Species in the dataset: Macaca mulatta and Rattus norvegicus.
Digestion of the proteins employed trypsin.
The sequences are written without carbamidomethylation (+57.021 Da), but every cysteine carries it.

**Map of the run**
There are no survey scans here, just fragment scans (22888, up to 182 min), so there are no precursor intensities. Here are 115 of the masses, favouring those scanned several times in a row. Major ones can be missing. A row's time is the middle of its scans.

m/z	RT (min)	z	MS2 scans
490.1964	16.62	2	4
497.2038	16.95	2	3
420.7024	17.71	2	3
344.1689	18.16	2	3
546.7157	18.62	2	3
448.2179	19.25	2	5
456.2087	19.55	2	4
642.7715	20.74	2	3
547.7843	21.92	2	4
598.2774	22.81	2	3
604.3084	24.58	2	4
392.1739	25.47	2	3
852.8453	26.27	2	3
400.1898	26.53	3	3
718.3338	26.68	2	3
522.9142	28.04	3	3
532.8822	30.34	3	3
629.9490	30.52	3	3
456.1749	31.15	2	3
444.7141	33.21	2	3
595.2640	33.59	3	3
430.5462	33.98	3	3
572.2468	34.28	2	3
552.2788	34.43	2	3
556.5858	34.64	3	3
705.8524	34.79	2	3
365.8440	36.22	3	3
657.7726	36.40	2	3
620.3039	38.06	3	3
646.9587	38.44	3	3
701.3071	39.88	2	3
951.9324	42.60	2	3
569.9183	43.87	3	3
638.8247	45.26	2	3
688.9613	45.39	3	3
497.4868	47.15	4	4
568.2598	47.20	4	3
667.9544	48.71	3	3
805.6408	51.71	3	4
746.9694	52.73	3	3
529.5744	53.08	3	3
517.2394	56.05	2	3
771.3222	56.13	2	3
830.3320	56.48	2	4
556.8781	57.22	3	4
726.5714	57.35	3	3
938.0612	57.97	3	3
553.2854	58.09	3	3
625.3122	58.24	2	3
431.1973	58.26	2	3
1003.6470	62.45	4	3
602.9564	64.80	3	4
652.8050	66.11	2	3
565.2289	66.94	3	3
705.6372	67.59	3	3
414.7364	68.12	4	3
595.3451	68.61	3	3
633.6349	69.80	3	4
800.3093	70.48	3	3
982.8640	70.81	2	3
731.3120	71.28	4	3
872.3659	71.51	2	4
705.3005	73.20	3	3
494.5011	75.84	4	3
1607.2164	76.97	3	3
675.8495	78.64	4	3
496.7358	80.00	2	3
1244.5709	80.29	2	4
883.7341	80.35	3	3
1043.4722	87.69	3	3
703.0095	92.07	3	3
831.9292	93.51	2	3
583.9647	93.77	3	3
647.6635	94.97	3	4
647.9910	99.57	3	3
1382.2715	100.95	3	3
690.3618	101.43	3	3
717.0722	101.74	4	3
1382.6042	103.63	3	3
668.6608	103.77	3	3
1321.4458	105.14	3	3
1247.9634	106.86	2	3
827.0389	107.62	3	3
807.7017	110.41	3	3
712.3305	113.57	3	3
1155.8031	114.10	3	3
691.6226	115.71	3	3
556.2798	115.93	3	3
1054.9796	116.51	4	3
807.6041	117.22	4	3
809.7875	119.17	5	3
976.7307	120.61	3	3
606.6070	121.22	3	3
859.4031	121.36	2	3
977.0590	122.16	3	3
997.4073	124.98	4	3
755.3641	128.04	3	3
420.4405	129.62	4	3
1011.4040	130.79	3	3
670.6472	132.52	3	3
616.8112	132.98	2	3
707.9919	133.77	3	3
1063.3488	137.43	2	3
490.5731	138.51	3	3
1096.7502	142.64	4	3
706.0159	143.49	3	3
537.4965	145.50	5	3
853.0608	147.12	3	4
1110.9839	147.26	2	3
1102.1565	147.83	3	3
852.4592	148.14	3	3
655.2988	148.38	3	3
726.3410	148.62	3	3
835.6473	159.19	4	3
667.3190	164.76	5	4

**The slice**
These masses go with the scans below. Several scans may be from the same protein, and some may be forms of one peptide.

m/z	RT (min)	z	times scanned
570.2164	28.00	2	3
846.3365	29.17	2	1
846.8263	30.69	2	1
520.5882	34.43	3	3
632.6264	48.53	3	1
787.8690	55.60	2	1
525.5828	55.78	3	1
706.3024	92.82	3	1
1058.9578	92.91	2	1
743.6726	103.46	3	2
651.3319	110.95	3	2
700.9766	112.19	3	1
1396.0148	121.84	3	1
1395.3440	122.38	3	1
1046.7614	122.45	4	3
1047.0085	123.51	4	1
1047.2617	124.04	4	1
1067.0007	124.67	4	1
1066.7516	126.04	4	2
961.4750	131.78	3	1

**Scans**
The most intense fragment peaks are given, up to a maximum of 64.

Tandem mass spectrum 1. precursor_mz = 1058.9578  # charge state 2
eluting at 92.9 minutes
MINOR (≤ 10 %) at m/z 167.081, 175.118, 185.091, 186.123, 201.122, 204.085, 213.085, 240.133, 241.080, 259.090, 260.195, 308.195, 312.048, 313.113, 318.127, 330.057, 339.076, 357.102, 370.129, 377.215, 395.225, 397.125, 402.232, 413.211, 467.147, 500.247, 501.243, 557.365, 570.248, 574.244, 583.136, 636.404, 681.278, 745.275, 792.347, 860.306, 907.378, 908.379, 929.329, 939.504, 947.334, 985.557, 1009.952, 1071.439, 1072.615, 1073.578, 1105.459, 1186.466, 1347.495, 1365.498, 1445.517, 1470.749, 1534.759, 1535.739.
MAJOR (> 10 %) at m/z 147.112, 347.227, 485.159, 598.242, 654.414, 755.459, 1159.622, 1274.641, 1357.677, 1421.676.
First choice: AGS[Phospho]DGDIM[Oxidation]DSSTETPPISIK 0.99
Protein: Capping protein regulator and myosin 1 linker 2 (Carmil2, A0A8I6AF10, Rattus norvegicus)
Ion assignments: 147.112 y1; 260.195 y2; 347.227 y3; 557.365 y5; 654.414 y6; 755.459 y7; 985.557 y9; 1159.622 y11; 1274.641 y12; 1421.676 y13; 1534.759 y14; 583.136 b6; 636.404 y6-H2O; 1357.677 y13-CH4SO; 313.113 b4-H3PO4; 370.129 b5-H3PO4; 485.159 b6-H3PO4; 598.242 b7-H3PO4; 745.275 b8-H3PO4; 860.306 b9-H3PO4; 947.334 b10-H3PO4; 1365.498 b14-H3PO4; 1009.952 precursor-H3PO4^2; 201.122 internal-IS; 308.195 internal-PPI; 318.127 internal-STE; 395.225 internal-PPIS

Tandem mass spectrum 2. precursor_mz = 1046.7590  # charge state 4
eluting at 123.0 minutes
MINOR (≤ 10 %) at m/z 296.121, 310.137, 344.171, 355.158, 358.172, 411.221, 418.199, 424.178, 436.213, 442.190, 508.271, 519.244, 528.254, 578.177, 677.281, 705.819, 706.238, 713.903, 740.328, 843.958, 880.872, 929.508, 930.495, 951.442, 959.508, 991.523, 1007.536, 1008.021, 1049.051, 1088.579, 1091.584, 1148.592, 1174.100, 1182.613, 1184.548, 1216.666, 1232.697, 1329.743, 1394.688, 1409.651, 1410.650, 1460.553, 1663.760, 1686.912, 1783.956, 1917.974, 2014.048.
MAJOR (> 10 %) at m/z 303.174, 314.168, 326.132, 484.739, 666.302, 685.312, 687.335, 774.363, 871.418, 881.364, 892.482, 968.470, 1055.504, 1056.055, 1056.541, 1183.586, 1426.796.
First choice: LEAPPPPNLGSGLGTKPLPPYPTEPSS[Phospho]PEQSPPSPATDQR 0.60 / LEAPPPPNLGSGLGTKPLPPYPTEPS[Phospho]SPEQSPPSPATDQR 0.15 / LEAPPPPNLGS[Phospho]GLGTKPLPPYPTEPSSPEQSPPSPATDQR 0.05 / other 0.20
Protein: Capping protein regulator and myosin 1 linker 2 (Carmil2, A0A8I6AF10, Rattus norvegicus)
Ion assignments under the best match: 303.174 y2; 418.199 y3; 519.244 y4; 687.335 y6; 344.171 y6^2; 774.363 y7; 871.418 y8; 436.213 y8^2; 968.470 y9; 484.739 y9^2; 1055.504 y10; 528.254 y10^2; 1409.651 y13; 880.872 y16^2; 314.168 b3; 411.221 b4; 508.271 b5; 929.508 b9; 951.442 y9-NH3; 1088.579 b22-H2O^2; 355.158 internal-PEQ; 358.172 internal-PPY; 442.190 internal-PEQS; 578.177 internal-PSS[Phospho]PE; 685.312 internal-PPYPTE; 706.238 internal-PSS[Phospho]PEQ; 1410.650 y13 13C

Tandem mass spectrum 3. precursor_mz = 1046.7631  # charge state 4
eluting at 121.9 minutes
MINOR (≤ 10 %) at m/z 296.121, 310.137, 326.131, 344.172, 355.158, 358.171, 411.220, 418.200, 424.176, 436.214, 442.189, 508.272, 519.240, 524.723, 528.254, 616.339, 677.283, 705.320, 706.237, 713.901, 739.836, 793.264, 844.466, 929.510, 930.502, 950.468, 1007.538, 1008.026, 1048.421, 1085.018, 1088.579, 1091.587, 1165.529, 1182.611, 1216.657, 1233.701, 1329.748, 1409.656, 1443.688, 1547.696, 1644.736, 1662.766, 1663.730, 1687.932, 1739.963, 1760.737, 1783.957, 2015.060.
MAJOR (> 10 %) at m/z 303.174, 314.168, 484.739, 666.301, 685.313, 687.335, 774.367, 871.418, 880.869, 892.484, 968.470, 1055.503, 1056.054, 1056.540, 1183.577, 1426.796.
First choice: LEAPPPPNLGSGLGTKPLPPYPTEPSS[Phospho]PEQSPPSPATDQR 0.80 / LEAPPPPNLGSGLGTKPLPPYPTEPS[Phospho]SPEQSPPSPATDQR 0.10
Protein: Capping protein regulator and myosin 1 linker 2 (Carmil2, A0A8I6AF10, Rattus norvegicus)
Ion assignments under the best match: 303.174 y2; 418.200 y3; 687.335 y6; 344.172 y6^2; 774.367 y7; 871.418 y8; 436.214 y8^2; 968.470 y9; 484.739 y9^2; 1055.503 y10; 528.254 y10^2; 1409.656 y13; 1760.737 y16; 880.869 y16^2; 314.168 b3; 411.220 b4; 508.272 b5; 929.510 b9; 1739.963 b18; 950.468 y9-H2O; 739.836 y14-H3PO4^2; 1662.766 y16-H3PO4; 1547.696 y29-NH3^2; 1088.579 b22-H2O^2; 355.158 internal-PEQ; 358.171 internal-PPY; 442.189 internal-PEQS; 616.339 internal-PPPPNL; 685.313 internal-PPYPTE; 706.237 internal-PSS[Phospho]PEQ

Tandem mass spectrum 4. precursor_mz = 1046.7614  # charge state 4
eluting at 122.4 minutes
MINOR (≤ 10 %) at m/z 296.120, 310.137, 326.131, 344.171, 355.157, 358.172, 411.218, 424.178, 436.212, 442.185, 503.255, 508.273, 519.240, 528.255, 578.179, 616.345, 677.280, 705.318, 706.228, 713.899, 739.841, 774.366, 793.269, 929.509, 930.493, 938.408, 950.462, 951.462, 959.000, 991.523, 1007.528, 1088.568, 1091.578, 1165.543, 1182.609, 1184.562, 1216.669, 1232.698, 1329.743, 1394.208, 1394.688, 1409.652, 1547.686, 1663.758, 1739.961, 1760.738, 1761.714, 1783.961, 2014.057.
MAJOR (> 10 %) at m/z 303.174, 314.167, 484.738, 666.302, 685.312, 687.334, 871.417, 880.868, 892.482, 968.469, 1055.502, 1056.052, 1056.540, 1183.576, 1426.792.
First choice: LEAPPPPNLGSGLGTKPLPPYPTEPSS[Phospho]PEQSPPSPATDQR 0.85 / other 0.15
Protein: Capping protein regulator and myosin 1 linker 2 (Carmil2, A0A8I6AF10, Rattus norvegicus)
Ion assignments: 303.174 y2; 687.334 y6; 344.171 y6^2; 774.366 y7; 871.417 y8; 436.212 y8^2; 968.469 y9; 484.738 y9^2; 1055.502 y10; 528.255 y10^2; 1409.652 y13; 1760.738 y16; 880.868 y16^2; 314.167 b3; 411.218 b4; 508.273 b5; 1739.961 b18; 950.462 y9-H2O; 1165.543 y11-H2O; 739.841 y14-H3PO4^2; 355.157 internal-PEQ; 358.172 internal-PPY; 442.185 internal-PEQS; 503.255 internal-PPPPN; 578.179 internal-PSS[Phospho]PE; 685.312 internal-PPYPTE; 951.462 y9-H2O 13C

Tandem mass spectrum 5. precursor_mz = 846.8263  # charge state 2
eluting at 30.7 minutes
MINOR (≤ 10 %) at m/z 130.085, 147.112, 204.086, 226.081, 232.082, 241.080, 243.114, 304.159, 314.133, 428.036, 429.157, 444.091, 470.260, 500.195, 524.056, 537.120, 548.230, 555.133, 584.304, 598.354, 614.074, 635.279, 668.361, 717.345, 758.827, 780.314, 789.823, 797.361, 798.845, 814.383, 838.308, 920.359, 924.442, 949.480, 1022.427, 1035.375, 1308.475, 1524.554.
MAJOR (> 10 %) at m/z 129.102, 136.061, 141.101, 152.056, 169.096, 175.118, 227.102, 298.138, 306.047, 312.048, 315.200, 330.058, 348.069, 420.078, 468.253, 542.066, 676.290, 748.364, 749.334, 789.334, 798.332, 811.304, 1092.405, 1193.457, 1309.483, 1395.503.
First choice: APESDTGDEDQDQ[Deamidated]ER 0.90 / APESDTGDEDQ[Deamidated]DQER 0.05
Protein: Erythrocyte membrane protein band 4.1 like 1 (EPB41L1, F6UAX5, Macaca mulatta)
Ion assignments under the best match: 175.118 y1; 304.159 y2; 548.230 y4; 676.290 y5; 920.359 y7; 1035.375 y8; 1092.405 y9; 1193.457 y10; 1308.475 y11; 1395.503 y12; 1524.554 y13; 811.304 y14^2; 169.096 b2; 298.138 b3; 500.195 b5; 141.101 a2; 838.308 precursor-NH3^2; 314.133 internal-PES; 429.157 internal-PESD

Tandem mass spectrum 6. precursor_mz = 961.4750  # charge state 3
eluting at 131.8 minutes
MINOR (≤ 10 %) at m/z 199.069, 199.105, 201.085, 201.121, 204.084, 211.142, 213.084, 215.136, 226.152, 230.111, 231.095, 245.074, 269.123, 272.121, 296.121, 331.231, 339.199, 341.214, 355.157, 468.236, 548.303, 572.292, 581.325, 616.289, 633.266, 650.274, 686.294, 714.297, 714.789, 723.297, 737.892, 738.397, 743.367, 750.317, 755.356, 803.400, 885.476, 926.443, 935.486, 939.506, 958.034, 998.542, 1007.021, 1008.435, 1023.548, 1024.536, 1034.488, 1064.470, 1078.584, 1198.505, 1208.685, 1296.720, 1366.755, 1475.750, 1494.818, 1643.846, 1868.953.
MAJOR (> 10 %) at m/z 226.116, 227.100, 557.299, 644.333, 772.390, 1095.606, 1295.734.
First choice: NSQPHS[Phospho]PTSSLTAGAASLPLLQSPPSTR 0.55 / NS[Phospho]QPHSPTSSLTAGAASLPLLQSPPSTR 0.10 / NSQPHSPTSS[Phospho]LTAGAASLPLLQSPPSTR 0.10 / NSQPHSPTS[Phospho]SLTAGAASLPLLQSPPSTR 0.05 / other 0.20
Protein: Angiomotin (Amot, A0A0G2JX94, Rattus norvegicus), if the peptide is right
Ion assignments under the best match: 557.299 y5; 644.333 y6; 772.390 y7; 885.476 y8; 998.542 y9; 1095.606 y10; 548.303 y10^2; 1208.685 y11; 1295.734 y12; 1366.755 y13; 1494.818 y15; 723.297 b14^2; 755.356 y7-NH3; 1078.584 y10-NH3; 633.266 b6-H3PO4; 650.274 b12-H2O^2; 714.297 b14-H2O^2; 714.789 b14-NH3^2; 750.317 b15-NH3^2; 1007.021 b21-H3PO4^2; 199.105 internal-PT; 201.121 internal-SL; 211.142 internal-LP; 215.136 internal-LT; 226.116 internal-QP; 230.111 internal-TAG

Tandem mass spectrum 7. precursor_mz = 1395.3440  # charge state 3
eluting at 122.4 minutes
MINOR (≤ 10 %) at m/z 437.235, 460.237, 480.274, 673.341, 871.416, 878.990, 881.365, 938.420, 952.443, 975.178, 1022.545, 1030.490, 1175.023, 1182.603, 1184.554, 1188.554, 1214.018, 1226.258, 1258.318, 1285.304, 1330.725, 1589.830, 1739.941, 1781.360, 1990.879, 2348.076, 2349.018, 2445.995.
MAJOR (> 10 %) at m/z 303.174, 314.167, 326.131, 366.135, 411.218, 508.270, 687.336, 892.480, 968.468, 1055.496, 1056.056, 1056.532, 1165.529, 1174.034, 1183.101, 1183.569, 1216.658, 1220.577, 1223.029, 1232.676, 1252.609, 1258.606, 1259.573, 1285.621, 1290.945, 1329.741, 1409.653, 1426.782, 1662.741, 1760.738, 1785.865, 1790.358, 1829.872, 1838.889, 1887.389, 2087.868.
Same neutral mass as scan 4, at another charge and at about the same time. Shared peaks include that scan's b18, y2, y6, y8, y9, y10, y13 and y16.
First choice: LEAPPPPNLGSGLGTKPLPPYPTEPSS[Phospho]PEQSPPSPATDQR 0.80 / LEAPPPPNLGSGLGTKPLPPYPTEPS[Phospho]SPEQSPPSPATDQR 0.10
Protein: Capping protein regulator and myosin 1 linker 2 (Carmil2, A0A8I6AF10, Rattus norvegicus)
Ion assignments under the best match: 303.174 y2; 687.336 y6; 871.416 y8; 968.468 y9; 1055.496 y10; 1183.569 y11; 1409.653 y13; 1760.738 y16; 2087.868 y19; 1223.029 y22^2; 1790.358 y34^2; 1838.889 y35^2; 1887.389 y36^2; 1290.945 y37^3; 314.167 b3; 411.218 b4; 508.270 b5; 1739.941 b18; 1165.529 y11-H2O; 1662.741 y16-H3PO4; 1174.034 y22-H3PO4^2; 1214.018 y22-H2O^2; 1781.360 y34-H2O^2; 1829.872 y35-H2O^2; 1056.532 b11-NH3; 480.274 a5

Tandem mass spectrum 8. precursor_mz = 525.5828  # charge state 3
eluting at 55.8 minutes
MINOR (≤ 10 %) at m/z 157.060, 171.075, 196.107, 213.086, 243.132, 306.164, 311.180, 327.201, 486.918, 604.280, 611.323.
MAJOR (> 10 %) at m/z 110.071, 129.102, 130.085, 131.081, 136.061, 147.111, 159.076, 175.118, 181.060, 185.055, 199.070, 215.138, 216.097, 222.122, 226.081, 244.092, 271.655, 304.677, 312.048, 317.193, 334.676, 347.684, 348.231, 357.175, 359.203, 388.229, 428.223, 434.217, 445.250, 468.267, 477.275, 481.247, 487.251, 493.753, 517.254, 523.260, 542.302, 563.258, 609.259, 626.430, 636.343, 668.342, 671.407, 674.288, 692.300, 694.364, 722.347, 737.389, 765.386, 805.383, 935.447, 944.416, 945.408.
First choice: GPRPDLETS[Phospho]PGAAAR 0.95 / GPRPDLET[Phospho]SPGAAAR 0.05
Protein: Capping protein regulator and myosin 1 linker 2 (Carmil2, A0A8I6AF10, Rattus norvegicus)
Ion assignments under the best match: 175.118 y1; 317.193 y3; 388.229 y4; 445.250 y5; 542.302 y6; 271.655 y6^2; 311.180 b3; 523.260 b5; 636.343 b6; 765.386 b7; 428.223 y5-NH3; 611.323 y7-H3PO4; 306.164 y7-H3PO4^2; 196.107 b4-NH3^2; 935.447 b9-H3PO4; 692.300 b14-NH3^2; 737.389 a7
Likely also present: NELEEMQR (2+), giving 244.092 b2; 357.175 b3; 434.217 y3; 563.258 y4; 805.383 y6

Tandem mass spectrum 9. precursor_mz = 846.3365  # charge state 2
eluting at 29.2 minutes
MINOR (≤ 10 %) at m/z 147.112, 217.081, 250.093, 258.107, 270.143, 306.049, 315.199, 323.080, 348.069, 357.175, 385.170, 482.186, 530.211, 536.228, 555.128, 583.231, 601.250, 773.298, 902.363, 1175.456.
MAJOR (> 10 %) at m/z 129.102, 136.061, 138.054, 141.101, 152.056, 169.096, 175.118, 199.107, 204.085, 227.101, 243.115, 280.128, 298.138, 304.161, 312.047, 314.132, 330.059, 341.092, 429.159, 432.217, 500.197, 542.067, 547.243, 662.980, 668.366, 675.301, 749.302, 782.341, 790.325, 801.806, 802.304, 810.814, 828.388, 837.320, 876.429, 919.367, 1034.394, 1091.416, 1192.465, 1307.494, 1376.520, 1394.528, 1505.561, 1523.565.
Compared with scan 5, the neutral mass is about 0.98 Da lighter. Shared peaks include scan 5's b2, b3, b5, y1 and y2. Shifted by that mass: that scan's y4 to 547.243, y5 to 675.301, y7 to 919.367, y8 to 1034.394, y9 to 1091.416.
First choice: APESDTGDEDQDQER 0.99
Protein: Erythrocyte membrane protein band 4.1 like 1 (EPB41L1, F6UAX5, Macaca mulatta)
Ion assignments: 175.118 y1; 304.161 y2; 432.217 y3; 547.243 y4; 675.301 y5; 790.325 y6; 919.367 y7; 1034.394 y8; 1091.416 y9; 1192.465 y10; 1307.494 y11; 1394.528 y12; 1523.565 y13; 810.814 y14^2; 169.096 b2; 298.138 b3; 385.170 b4; 500.197 b5; 601.250 b6; 773.298 b8; 530.211 y4-NH3; 1376.520 y12-H2O; 1505.561 y13-H2O; 801.806 y14-H2O^2; 802.304 y14-NH3^2; 280.128 b3-H2O; 482.186 b5-H2O; 583.231 b6-H2O; 141.101 a2; 270.143 a3; 357.175 a4; 837.320 precursor-H2O^2; 199.107 internal-PE-CO; 217.081 internal-ES; 227.101 internal-PE; 258.107 internal-QE; 314.132 internal-PES; 429.159 internal-PESD

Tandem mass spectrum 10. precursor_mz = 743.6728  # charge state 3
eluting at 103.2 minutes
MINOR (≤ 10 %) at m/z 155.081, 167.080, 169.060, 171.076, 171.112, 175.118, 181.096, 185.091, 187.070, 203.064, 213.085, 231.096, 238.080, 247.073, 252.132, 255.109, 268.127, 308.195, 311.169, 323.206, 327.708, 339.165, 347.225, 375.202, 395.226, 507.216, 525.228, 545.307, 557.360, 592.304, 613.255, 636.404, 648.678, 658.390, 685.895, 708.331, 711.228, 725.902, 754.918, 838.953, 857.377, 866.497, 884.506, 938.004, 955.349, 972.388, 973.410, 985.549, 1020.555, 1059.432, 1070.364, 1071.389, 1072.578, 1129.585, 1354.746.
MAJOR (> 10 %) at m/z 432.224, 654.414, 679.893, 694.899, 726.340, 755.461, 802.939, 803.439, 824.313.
Against scan 1, the neutral mass is about 112.10 Da heavier. Shared peaks include that scan's y3, y5, y6, y7 and y9.
First choice: KAGS[Phospho]DGDIMDSSTETPPISIK 0.99
Protein: Capping protein regulator and myosin 1 linker 2 (Carmil2, A0A8I6AF10, Rattus norvegicus)
Ion assignments: 347.225 y3; 557.360 y5; 654.414 y6; 327.708 y6^2; 755.461 y7; 884.506 y8; 985.549 y9; 1072.578 y10; 711.228 b7; 824.313 b8; 955.349 b9; 1070.364 b10; 636.404 y6-H2O; 866.497 y8-H2O; 613.255 b7-H3PO4; 726.340 b8-H3PO4; 857.377 b9-H3PO4; 972.388 b10-H3PO4; 1059.432 b11-H3PO4; 308.195 internal-PPI; 395.226 internal-PPIS

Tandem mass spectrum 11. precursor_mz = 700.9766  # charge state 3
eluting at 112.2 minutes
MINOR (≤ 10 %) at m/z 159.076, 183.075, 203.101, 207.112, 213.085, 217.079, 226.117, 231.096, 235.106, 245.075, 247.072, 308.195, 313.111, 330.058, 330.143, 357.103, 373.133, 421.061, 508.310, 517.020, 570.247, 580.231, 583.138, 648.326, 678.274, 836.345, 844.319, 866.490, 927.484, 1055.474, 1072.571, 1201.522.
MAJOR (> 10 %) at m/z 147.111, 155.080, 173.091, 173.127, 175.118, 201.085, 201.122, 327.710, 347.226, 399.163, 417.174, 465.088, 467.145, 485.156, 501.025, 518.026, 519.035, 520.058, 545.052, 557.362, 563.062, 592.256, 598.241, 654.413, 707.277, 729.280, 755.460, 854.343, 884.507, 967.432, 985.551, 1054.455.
Relative to scan 1, this peptide measures about 15.99 Da lighter. Recurring here: that scan's b6, y1, y3, y5, y6, y7 and y9.
First choice: AGS[Phospho]DGDIMDSSTETPPISIK 0.99
Protein: Capping protein regulator and myosin 1 linker 2 (Carmil2, A0A8I6AF10, Rattus norvegicus)
Ion assignments: 147.111 y1; 347.226 y3; 557.362 y5; 654.413 y6; 327.710 y6^2; 755.460 y7; 884.507 y8; 985.551 y9; 1072.571 y10; 583.138 b6; 866.490 y8-H2O; 313.111 b4-H3PO4; 485.156 b6-H3PO4; 598.241 b7-H3PO4; 729.280 b8-H3PO4; 308.195 internal-PPI; 508.310 internal-PPISI

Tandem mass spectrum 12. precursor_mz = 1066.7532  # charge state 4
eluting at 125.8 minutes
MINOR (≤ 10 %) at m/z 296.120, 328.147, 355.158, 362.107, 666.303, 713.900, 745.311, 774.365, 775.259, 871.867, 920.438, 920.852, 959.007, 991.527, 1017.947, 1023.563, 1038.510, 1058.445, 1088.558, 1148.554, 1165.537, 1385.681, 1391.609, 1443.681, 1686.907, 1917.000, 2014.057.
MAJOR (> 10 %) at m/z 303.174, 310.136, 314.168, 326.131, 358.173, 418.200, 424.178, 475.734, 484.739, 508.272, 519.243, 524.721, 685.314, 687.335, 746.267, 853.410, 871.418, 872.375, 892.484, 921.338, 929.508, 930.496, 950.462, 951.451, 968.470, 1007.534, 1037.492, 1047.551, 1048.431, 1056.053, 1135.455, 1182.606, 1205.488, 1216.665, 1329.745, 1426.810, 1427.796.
Against scan 4, the neutral mass is about 79.97 Da heavier. The peaks in common include scan 4's b3, b5, y2, y6, y7, y8, y9 and y9^2. Shifted by that mass, divided by the ion's charge: scan 4's y10 to 1135.455, y16^2 to 920.852.
First choice: LEAPPPPNLGSGLGTKPLPPYPTEPSS[Phospho]PEQS[Phospho]PPSPATDQR 0.65 / LEAPPPPNLGSGLGTKPLPPYPTEPS[Phospho]SPEQS[Phospho]PPSPATDQR 0.20 / other 0.15
Protein: Capping protein regulator and myosin 1 linker 2 (Carmil2, A0A8I6AF10, Rattus norvegicus)
Ion assignments under the best match: 303.174 y2; 418.200 y3; 519.243 y4; 687.335 y6; 774.365 y7; 871.418 y8; 968.470 y9; 484.739 y9^2; 1135.455 y10; 745.311 y13^2; 920.852 y16^2; 314.168 b3; 508.272 b5; 929.508 b9; 853.410 y8-H2O; 950.462 y9-H2O; 951.451 y9-NH3; 475.734 y9-H2O^2; 1037.492 y10-H3PO4; 1165.537 y11-H3PO4; 871.867 y16-H3PO4^2; 310.136 internal-PTE-H2O; 328.147 internal-PTE; 355.158 internal-PEQ; 358.173 internal-PPY; 362.107 internal-S[Phospho]PP; 685.314 internal-PPYPTE; 872.375 y16-H3PO4^2 13C

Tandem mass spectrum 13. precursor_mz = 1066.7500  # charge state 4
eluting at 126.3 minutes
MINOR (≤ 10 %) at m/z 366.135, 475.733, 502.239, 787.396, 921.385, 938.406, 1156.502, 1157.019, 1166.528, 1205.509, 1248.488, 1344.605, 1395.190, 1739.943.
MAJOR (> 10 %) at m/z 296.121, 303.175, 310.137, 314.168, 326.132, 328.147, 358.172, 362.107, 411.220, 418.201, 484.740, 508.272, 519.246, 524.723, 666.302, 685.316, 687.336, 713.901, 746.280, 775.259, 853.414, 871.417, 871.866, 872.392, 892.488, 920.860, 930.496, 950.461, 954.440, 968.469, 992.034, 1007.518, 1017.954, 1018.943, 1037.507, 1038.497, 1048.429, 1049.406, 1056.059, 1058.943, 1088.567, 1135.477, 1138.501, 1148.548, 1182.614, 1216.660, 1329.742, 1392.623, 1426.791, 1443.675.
Compared with scan 4, the neutral mass is about 79.95 Da heavier. Shared peaks include scan 4's b4, b5, b18, y2, y6, y8, y9 and y9^2. Shifted by that mass, divided by the ion's charge: that scan's y10 to 1135.477, y16^2 to 920.860.
First choice: LEAPPPPNLGSGLGTKPLPPYPTEPSS[Phospho]PEQS[Phospho]PPSPATDQR 0.55 / LEAPPPPNLGSGLGTKPLPPYPTEPS[Phospho]SPEQS[Phospho]PPSPATDQR 0.15 / LEAPPPPNLGSGLGTKPLPPYPTEPSS[Phospho]PEQSPPS[Phospho]PATDQR 0.10 / other 0.20
Protein: Capping protein regulator and myosin 1 linker 2 (Carmil2, A0A8I6AF10, Rattus norvegicus)
Ion assignments under the best match: 303.175 y2; 418.201 y3; 519.246 y4; 687.336 y6; 871.417 y8; 968.469 y9; 484.740 y9^2; 1135.477 y10; 920.860 y16^2; 314.168 b3; 411.220 b4; 508.272 b5; 1739.943 b18; 853.414 y8-H2O; 950.461 y9-H2O; 475.733 y9-H2O^2; 871.866 y16-H3PO4^2; 310.137 internal-PTE-H2O; 328.147 internal-PTE; 358.172 internal-PPY; 362.107 internal-S[Phospho]PP; 685.316 internal-PPYPTE

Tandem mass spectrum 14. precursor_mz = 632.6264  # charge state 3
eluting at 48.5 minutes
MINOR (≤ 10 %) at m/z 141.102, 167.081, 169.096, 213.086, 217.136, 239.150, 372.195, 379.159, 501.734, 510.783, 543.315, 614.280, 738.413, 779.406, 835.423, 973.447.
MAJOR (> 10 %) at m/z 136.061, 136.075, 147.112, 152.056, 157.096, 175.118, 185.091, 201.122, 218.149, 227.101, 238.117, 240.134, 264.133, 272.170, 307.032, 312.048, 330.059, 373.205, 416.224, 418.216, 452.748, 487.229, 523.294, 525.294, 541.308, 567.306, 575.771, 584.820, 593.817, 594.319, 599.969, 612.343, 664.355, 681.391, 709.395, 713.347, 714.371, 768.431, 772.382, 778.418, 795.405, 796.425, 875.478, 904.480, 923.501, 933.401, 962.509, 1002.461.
First choice: RLPSSPASPS[Phospho]PKGT[Phospho]PEK 0.90
Protein: Erythrocyte membrane protein band 4.1 like 1 (EPB41L1, F6UAX5, Macaca mulatta)
Ion assignments: 147.112 y1; 373.205 y3; 541.308 b5; 709.395 b7; 796.425 b8; 738.413 y7-H3PO4; 1002.461 y9-H3PO4; 501.734 y9-H3PO4^2; 175.118 b3-H2O^2; 523.294 b5-H2O; 778.418 b8-H2O; 779.406 b8-NH3; 962.509 b10-H3PO4; 713.347 b14-H3PO4^2; 768.431 a8; 599.969 precursor-H3PO4^3

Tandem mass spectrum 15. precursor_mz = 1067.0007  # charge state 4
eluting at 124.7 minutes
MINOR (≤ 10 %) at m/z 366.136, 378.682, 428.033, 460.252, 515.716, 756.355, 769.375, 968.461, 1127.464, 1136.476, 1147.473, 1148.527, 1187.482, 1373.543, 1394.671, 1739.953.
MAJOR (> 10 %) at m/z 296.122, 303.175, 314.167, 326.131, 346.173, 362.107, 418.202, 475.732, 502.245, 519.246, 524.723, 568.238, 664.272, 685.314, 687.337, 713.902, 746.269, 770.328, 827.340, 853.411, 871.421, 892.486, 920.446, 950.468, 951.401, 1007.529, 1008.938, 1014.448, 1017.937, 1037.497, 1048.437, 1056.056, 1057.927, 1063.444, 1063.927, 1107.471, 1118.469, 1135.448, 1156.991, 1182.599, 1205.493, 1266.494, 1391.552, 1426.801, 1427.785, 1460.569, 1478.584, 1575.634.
First choice: LEAPPPPNLGSGLGTKPLPPYPTEPSS[Phospho]PEQSPPS[Phospho]PATDQR selected as M+1 0.50 / LEAPPPPNLGSGLGTKPLPPYPTEPS[Phospho]SPEQSPPS[Phospho]PATDQR selected as M+1 0.20 / LEAPPPPNLGSGLGTKPLPPYPT[Phospho]EPSSPEQSPPS[Phospho]PATDQR selected as M+1 0.05 / other 0.25
Protein: Capping protein regulator and myosin 1 linker 2 (Carmil2, A0A8I6AF10, Rattus norvegicus), if the peptide is right
Ion assignments under the best match: 303.175 y2; 418.202 y3; 519.246 y4; 687.337 y6; 1048.437 y9; 524.723 y9^2; 568.238 y10^2; 314.167 b3; 1739.953 b18; 756.355 y7-H3PO4; 378.682 y7-H3PO4^2; 853.411 y8-H3PO4; 950.468 y9-H3PO4; 475.732 y9-H3PO4^2; 515.716 y9-H2O^2; 1037.497 y10-H3PO4; 362.107 internal-PPS[Phospho]; 685.314 internal-PPYPTE

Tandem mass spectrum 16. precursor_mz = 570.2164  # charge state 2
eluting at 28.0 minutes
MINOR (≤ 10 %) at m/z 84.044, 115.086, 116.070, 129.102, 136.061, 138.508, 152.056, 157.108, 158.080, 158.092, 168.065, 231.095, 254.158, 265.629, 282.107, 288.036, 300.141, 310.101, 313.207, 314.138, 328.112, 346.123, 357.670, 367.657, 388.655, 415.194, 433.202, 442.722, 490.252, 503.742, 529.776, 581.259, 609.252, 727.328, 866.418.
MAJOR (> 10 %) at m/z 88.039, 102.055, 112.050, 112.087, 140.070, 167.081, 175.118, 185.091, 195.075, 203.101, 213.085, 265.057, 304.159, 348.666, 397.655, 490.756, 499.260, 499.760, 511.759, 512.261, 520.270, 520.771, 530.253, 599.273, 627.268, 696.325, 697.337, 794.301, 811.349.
First choice: ETDPS[Phospho]PEER 0.99
Protein: Erythrocyte membrane protein band 4.1 like 1 (EPB41L1, F6UAX5, Macaca mulatta)
Ion assignments: 175.118 y1; 304.159 y2; 433.202 y3; 530.253 y4; 265.629 y4^2; 794.301 y6; 397.655 y6^2; 231.095 b2; 346.123 b3; 157.108 y1-H2O; 158.092 y1-NH3; 415.194 y3-H2O; 599.273 y5-H3PO4; 300.141 y5-H3PO4^2; 696.325 y6-H3PO4; 348.666 y6-H3PO4^2; 811.349 y7-H3PO4; 213.085 b2-H2O; 328.112 b3-H2O; 609.252 b6-H3PO4; 102.055 a1; 203.101 a2; 265.057 internal-PS[Phospho]; 84.044 immonium E-H2O; 88.039 immonium D; 112.087 immonium R-NH3

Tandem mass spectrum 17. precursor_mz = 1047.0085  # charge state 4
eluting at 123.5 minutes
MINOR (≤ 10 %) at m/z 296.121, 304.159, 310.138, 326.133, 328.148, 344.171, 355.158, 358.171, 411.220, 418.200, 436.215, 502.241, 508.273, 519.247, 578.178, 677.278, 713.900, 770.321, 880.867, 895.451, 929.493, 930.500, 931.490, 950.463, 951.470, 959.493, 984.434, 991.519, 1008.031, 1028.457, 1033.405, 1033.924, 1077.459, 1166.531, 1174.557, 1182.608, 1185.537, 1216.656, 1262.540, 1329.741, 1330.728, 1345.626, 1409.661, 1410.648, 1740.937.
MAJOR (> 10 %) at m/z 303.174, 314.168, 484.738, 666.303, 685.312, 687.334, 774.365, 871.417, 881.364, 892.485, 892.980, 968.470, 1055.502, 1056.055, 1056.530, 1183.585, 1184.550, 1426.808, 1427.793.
First choice: LEAPPPPNLGSGLGTKPLPPYPTEPSS[Phospho]PEQSPPSPATDQR selected as M+1 0.40 / LEAPPPPNLGSGLGTKPLPPYPTEPS[Phospho]SPEQ[Deamidated]SPPSPATDQR 0.20 / LEAPPPPNLGSGLGTKPLPPYPTEPS[Phospho]SPEQSPPSPATDQR selected as M+1 0.10 / LEAPPPPN[Deamidated]LGSGLGTKPLPPYPTEPS[Phospho]SPEQSPPSPATDQR 0.10 / other 0.20
Protein: Capping protein regulator and myosin 1 linker 2 (Carmil2, A0A8I6AF10, Rattus norvegicus)
Ion assignments under the best match: 303.174 y2; 418.200 y3; 519.247 y4; 687.334 y6; 344.171 y6^2; 774.365 y7; 871.417 y8; 436.215 y8^2; 968.470 y9; 484.738 y9^2; 1055.502 y10; 1409.661 y13; 880.867 y16^2; 314.168 b3; 411.220 b4; 508.273 b5; 929.493 b9; 950.463 y9-H2O; 1166.531 y11-NH3; 1056.530 b11-NH3; 310.138 internal-PTE-H2O; 328.148 internal-PTE; 355.158 internal-PEQ; 358.171 internal-PPY; 578.178 internal-PSS[Phospho]PE; 685.312 internal-PPYPTE; 881.364 y16^2 13C; 930.500 b9 13C; 951.470 y9-H2O 13C

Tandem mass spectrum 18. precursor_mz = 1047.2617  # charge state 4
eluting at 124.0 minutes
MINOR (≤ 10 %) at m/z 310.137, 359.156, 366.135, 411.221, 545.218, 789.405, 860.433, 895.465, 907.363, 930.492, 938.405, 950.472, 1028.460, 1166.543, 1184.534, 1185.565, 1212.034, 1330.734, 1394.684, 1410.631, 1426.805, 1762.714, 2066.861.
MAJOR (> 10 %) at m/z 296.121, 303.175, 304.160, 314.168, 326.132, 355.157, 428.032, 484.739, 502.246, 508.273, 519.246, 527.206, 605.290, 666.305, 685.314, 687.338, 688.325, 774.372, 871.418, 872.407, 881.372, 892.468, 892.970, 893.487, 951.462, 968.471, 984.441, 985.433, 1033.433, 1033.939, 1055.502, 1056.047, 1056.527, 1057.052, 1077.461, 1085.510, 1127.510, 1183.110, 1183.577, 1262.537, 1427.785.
First choice: LEAPPPPNLGSGLGTKPLPPYPTEPSS[Phospho]PEQSPPSPATDQR selected as M+2 0.25 / LEAPPPPN[Deamidated]LGS[Phospho]GLGTKPLPPYPTEPSSPEQSPPSPATDQR selected as M+1 0.15 / LEAPPPPNLGSGLGTKPLPPY[Phospho]PTEPSSPEQSPPSPATDQR selected as M+2 0.10 / LEAPPPPNLGSGLGTKPLPPYPTEPS[Phospho]SPEQSPPSPATDQR selected as M+2 0.10 / other 0.40
Protein: Capping protein regulator and myosin 1 linker 2 (Carmil2, A0A8I6AF10, Rattus norvegicus), if the peptide is right
Ion assignments under the best match: 303.175 y2; 519.246 y4; 687.338 y6; 774.372 y7; 871.418 y8; 968.471 y9; 484.739 y9^2; 1055.502 y10; 314.168 b3; 411.221 b4; 508.273 b5; 1166.543 y11-NH3; 1056.527 b11-NH3; 355.157 internal-PEQ; 685.314 internal-PPYPTE

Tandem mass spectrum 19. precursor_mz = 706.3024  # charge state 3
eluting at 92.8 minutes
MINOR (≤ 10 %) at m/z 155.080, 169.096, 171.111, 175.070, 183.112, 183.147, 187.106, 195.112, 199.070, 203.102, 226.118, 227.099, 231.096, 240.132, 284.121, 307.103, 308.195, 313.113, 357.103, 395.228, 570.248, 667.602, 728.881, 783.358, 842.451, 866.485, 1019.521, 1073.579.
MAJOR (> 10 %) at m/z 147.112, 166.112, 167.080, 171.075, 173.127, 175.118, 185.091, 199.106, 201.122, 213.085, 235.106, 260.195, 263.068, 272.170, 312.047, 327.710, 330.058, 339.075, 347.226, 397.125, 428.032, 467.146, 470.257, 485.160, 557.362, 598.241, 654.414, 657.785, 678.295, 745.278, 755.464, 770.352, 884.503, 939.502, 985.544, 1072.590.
The same neutral mass as scan 1, at another charge and at about the same time. Shared peaks include scan 1's y1, y2, y3, y5, y6, y7 and y9.
First choice: AGS[Phospho]DGDIM[Oxidation]DSSTETPPISIK 0.95
Protein: Capping protein regulator and myosin 1 linker 2 (Carmil2, A0A8I6AF10, Rattus norvegicus)
Ion assignments: 147.112 y1; 260.195 y2; 347.226 y3; 557.362 y5; 654.414 y6; 327.710 y6^2; 755.464 y7; 884.503 y8; 985.544 y9; 1072.590 y10; 866.485 y8-H2O; 313.113 b4-H3PO4; 485.160 b6-H3PO4; 598.241 b7-H3PO4; 745.278 b8-H3PO4; 308.195 internal-PPI; 395.228 internal-PPIS

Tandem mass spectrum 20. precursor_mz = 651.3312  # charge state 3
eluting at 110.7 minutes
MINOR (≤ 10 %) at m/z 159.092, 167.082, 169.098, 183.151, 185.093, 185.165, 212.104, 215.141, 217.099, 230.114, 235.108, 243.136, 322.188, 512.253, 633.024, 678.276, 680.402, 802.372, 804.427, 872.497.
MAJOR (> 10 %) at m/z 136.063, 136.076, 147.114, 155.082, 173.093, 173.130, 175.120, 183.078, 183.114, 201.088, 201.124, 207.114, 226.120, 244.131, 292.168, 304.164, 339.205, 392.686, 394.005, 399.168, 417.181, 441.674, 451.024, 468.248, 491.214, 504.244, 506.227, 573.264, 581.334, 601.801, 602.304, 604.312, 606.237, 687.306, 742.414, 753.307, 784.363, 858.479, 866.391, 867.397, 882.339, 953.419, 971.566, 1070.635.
First choice: not identified

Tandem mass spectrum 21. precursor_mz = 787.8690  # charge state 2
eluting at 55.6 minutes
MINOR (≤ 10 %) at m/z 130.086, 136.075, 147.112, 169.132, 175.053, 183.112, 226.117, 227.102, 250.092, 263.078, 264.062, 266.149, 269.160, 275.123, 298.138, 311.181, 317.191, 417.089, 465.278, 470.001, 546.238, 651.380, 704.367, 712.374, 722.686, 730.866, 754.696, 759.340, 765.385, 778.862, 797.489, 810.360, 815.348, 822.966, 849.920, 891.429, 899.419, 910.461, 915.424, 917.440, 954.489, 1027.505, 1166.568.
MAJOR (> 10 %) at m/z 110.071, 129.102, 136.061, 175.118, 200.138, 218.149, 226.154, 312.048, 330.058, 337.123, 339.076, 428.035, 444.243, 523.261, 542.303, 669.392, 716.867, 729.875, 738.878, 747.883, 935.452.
The same neutral mass as scan 8, at another charge and at about the same time. Shared peaks include that scan's b3, b5, b7, y1, y3 and y6.
First choice: GPRPDLETS[Phospho]PGAAAR 0.80 / GPRPDLET[Phospho]SPGAAAR 0.10
Protein: Capping protein regulator and myosin 1 linker 2 (Carmil2, A0A8I6AF10, Rattus norvegicus)
Ion assignments under the best match: 175.118 y1; 317.191 y3; 542.303 y6; 311.181 b3; 523.261 b5; 765.385 b7; 712.374 y8-H3PO4; 954.489 y10-H3PO4; 1166.568 y12-H3PO4; 935.452 b9-H3PO4; 738.878 precursor-H3PO4^2; 778.862 precursor-H2O^2; 226.117 internal-PGA

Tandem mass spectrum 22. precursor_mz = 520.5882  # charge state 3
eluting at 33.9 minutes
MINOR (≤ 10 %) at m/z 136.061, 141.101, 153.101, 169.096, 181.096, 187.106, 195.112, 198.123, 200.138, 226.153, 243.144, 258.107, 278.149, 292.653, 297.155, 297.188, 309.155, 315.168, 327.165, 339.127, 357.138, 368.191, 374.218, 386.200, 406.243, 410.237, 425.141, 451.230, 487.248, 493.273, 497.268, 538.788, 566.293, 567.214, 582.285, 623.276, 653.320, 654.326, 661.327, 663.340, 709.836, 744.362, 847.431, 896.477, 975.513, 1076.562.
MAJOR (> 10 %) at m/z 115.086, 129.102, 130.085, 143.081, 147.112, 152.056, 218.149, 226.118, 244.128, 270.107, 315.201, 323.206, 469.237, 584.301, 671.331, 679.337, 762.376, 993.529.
First choice: unassigned

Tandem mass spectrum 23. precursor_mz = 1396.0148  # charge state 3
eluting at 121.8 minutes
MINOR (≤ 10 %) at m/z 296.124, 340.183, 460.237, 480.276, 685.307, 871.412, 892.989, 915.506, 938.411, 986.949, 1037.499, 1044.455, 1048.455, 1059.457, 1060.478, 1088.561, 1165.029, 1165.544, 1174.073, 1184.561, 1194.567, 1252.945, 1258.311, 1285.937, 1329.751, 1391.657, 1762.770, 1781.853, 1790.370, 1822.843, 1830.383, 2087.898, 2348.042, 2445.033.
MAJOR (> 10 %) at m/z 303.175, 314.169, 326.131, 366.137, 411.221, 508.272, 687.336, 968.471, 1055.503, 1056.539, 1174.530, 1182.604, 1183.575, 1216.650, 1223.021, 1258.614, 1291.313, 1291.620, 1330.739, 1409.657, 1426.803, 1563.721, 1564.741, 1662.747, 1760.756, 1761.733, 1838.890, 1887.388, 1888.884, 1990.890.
First choice: LEAPPPPNLGSGLGTKPLPPYPTEPSS[Phospho]PEQSPPSPATDQR selected as M+2 0.75 / LEAPPPPNLGSGLGTKPLPPYPTEPS[Phospho]SPEQSPPSPATDQR selected as M+2 0.10 / other 0.15
Protein: Capping protein regulator and myosin 1 linker 2 (Carmil2, A0A8I6AF10, Rattus norvegicus)
Ion assignments under the best match: 303.175 y2; 687.336 y6; 871.412 y8; 968.471 y9; 1055.503 y10; 1183.575 y11; 1409.657 y13; 1760.756 y16; 2087.898 y19; 1044.455 y19^2; 2348.042 y21; 2445.033 y22; 1223.021 y22^2; 1790.370 y34^2; 1838.890 y35^2; 1887.388 y36^2; 314.169 b3; 411.221 b4; 508.272 b5; 1037.499 y10-H2O; 1165.544 y11-H2O; 1391.657 y13-H2O; 1662.747 y16-H3PO4; 1781.853 y34-NH3^2; 1830.383 y35-NH3^2; 1056.539 b11-NH3; 480.276 a5

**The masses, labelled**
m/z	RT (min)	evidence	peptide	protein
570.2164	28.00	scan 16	ETDPS[Phospho]PEER	EPB41L1
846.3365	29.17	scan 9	APESDTGDEDQDQER	EPB41L1
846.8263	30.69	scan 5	APESDTGDEDQDQ[Deamidated]ER (site uncertain)	EPB41L1
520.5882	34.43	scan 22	unknown	-
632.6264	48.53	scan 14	RLPSSPASPS[Phospho]PKGT[Phospho]PEK	EPB41L1
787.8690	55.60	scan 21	GPRPDLETS[Phospho]PGAAAR (site uncertain)	Carmil2
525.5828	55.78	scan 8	GPRPDLETS[Phospho]PGAAAR (site uncertain)	Carmil2
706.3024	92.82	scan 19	AGS[Phospho]DGDIM[Oxidation]DSSTETPPISIK	Carmil2
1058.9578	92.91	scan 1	AGS[Phospho]DGDIM[Oxidation]DSSTETPPISIK	Carmil2
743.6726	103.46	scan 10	KAGS[Phospho]DGDIMDSSTETPPISIK	Carmil2
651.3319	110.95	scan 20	unknown	-
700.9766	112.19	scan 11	AGS[Phospho]DGDIMDSSTETPPISIK	Carmil2
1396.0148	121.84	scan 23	LEAPPPPNLGSGLGTKPLPPYPTEPSS[Phospho]PEQSPPSPATDQR selected as M+2 (site uncertain)	Carmil2
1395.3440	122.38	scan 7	LEAPPPPNLGSGLGTKPLPPYPTEPSS[Phospho]PEQSPPSPATDQR (site uncertain)	Carmil2
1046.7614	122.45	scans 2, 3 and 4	LEAPPPPNLGSGLGTKPLPPYPTEPSS[Phospho]PEQSPPSPATDQR	Carmil2
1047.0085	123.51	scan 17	LEAPPPPNLGSGLGTKPLPPYPTEPSS[Phospho]PEQSPPSPATDQR selected as M+1 (modification uncertain)	Carmil2
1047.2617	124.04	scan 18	LEAPPPPNLGSGLGTKPLPPYPTEPSS[Phospho]PEQSPPSPATDQR selected as M+2 (only a guess)	Carmil2, if the peptide is right
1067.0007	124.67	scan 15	LEAPPPPNLGSGLGTKPLPPYPTEPSS[Phospho]PEQSPPS[Phospho]PATDQR selected as M+1 (uncertain)	Carmil2, if the peptide is right
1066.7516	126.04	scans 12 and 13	LEAPPPPNLGSGLGTKPLPPYPTEPSS[Phospho]PEQS[Phospho]PPSPATDQR (site uncertain)	Carmil2
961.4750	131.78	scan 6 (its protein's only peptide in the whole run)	NSQPHS[Phospho]PTSSLTAGAASLPLLQSPPSTR (uncertain)	Amot, if the peptide is right (rests on one peptide)

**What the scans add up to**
- Scans 1, 2, 3, 4, 7, 8, 10, 11, 12, 13, 17, 19, 21 and 23: 4 peptides of Capping protein regulator and myosin 1 linker 2 (Carmil2, A0A8I6AF10, Rattus norvegicus). These scans cover residues 1072-1086, 1203-1223 and 1350-1389 of its 1395 residues. Scans 15 and 18 may belong here too.
- Scans 5, 9, 14 and 16: 3 peptides of Erythrocyte membrane protein band 4.1 like 1 (EPB41L1, F6UAX5, Macaca mulatta). These scans cover residues 537-553, 1290-1304 and 1580-1588 of its 1595 residues.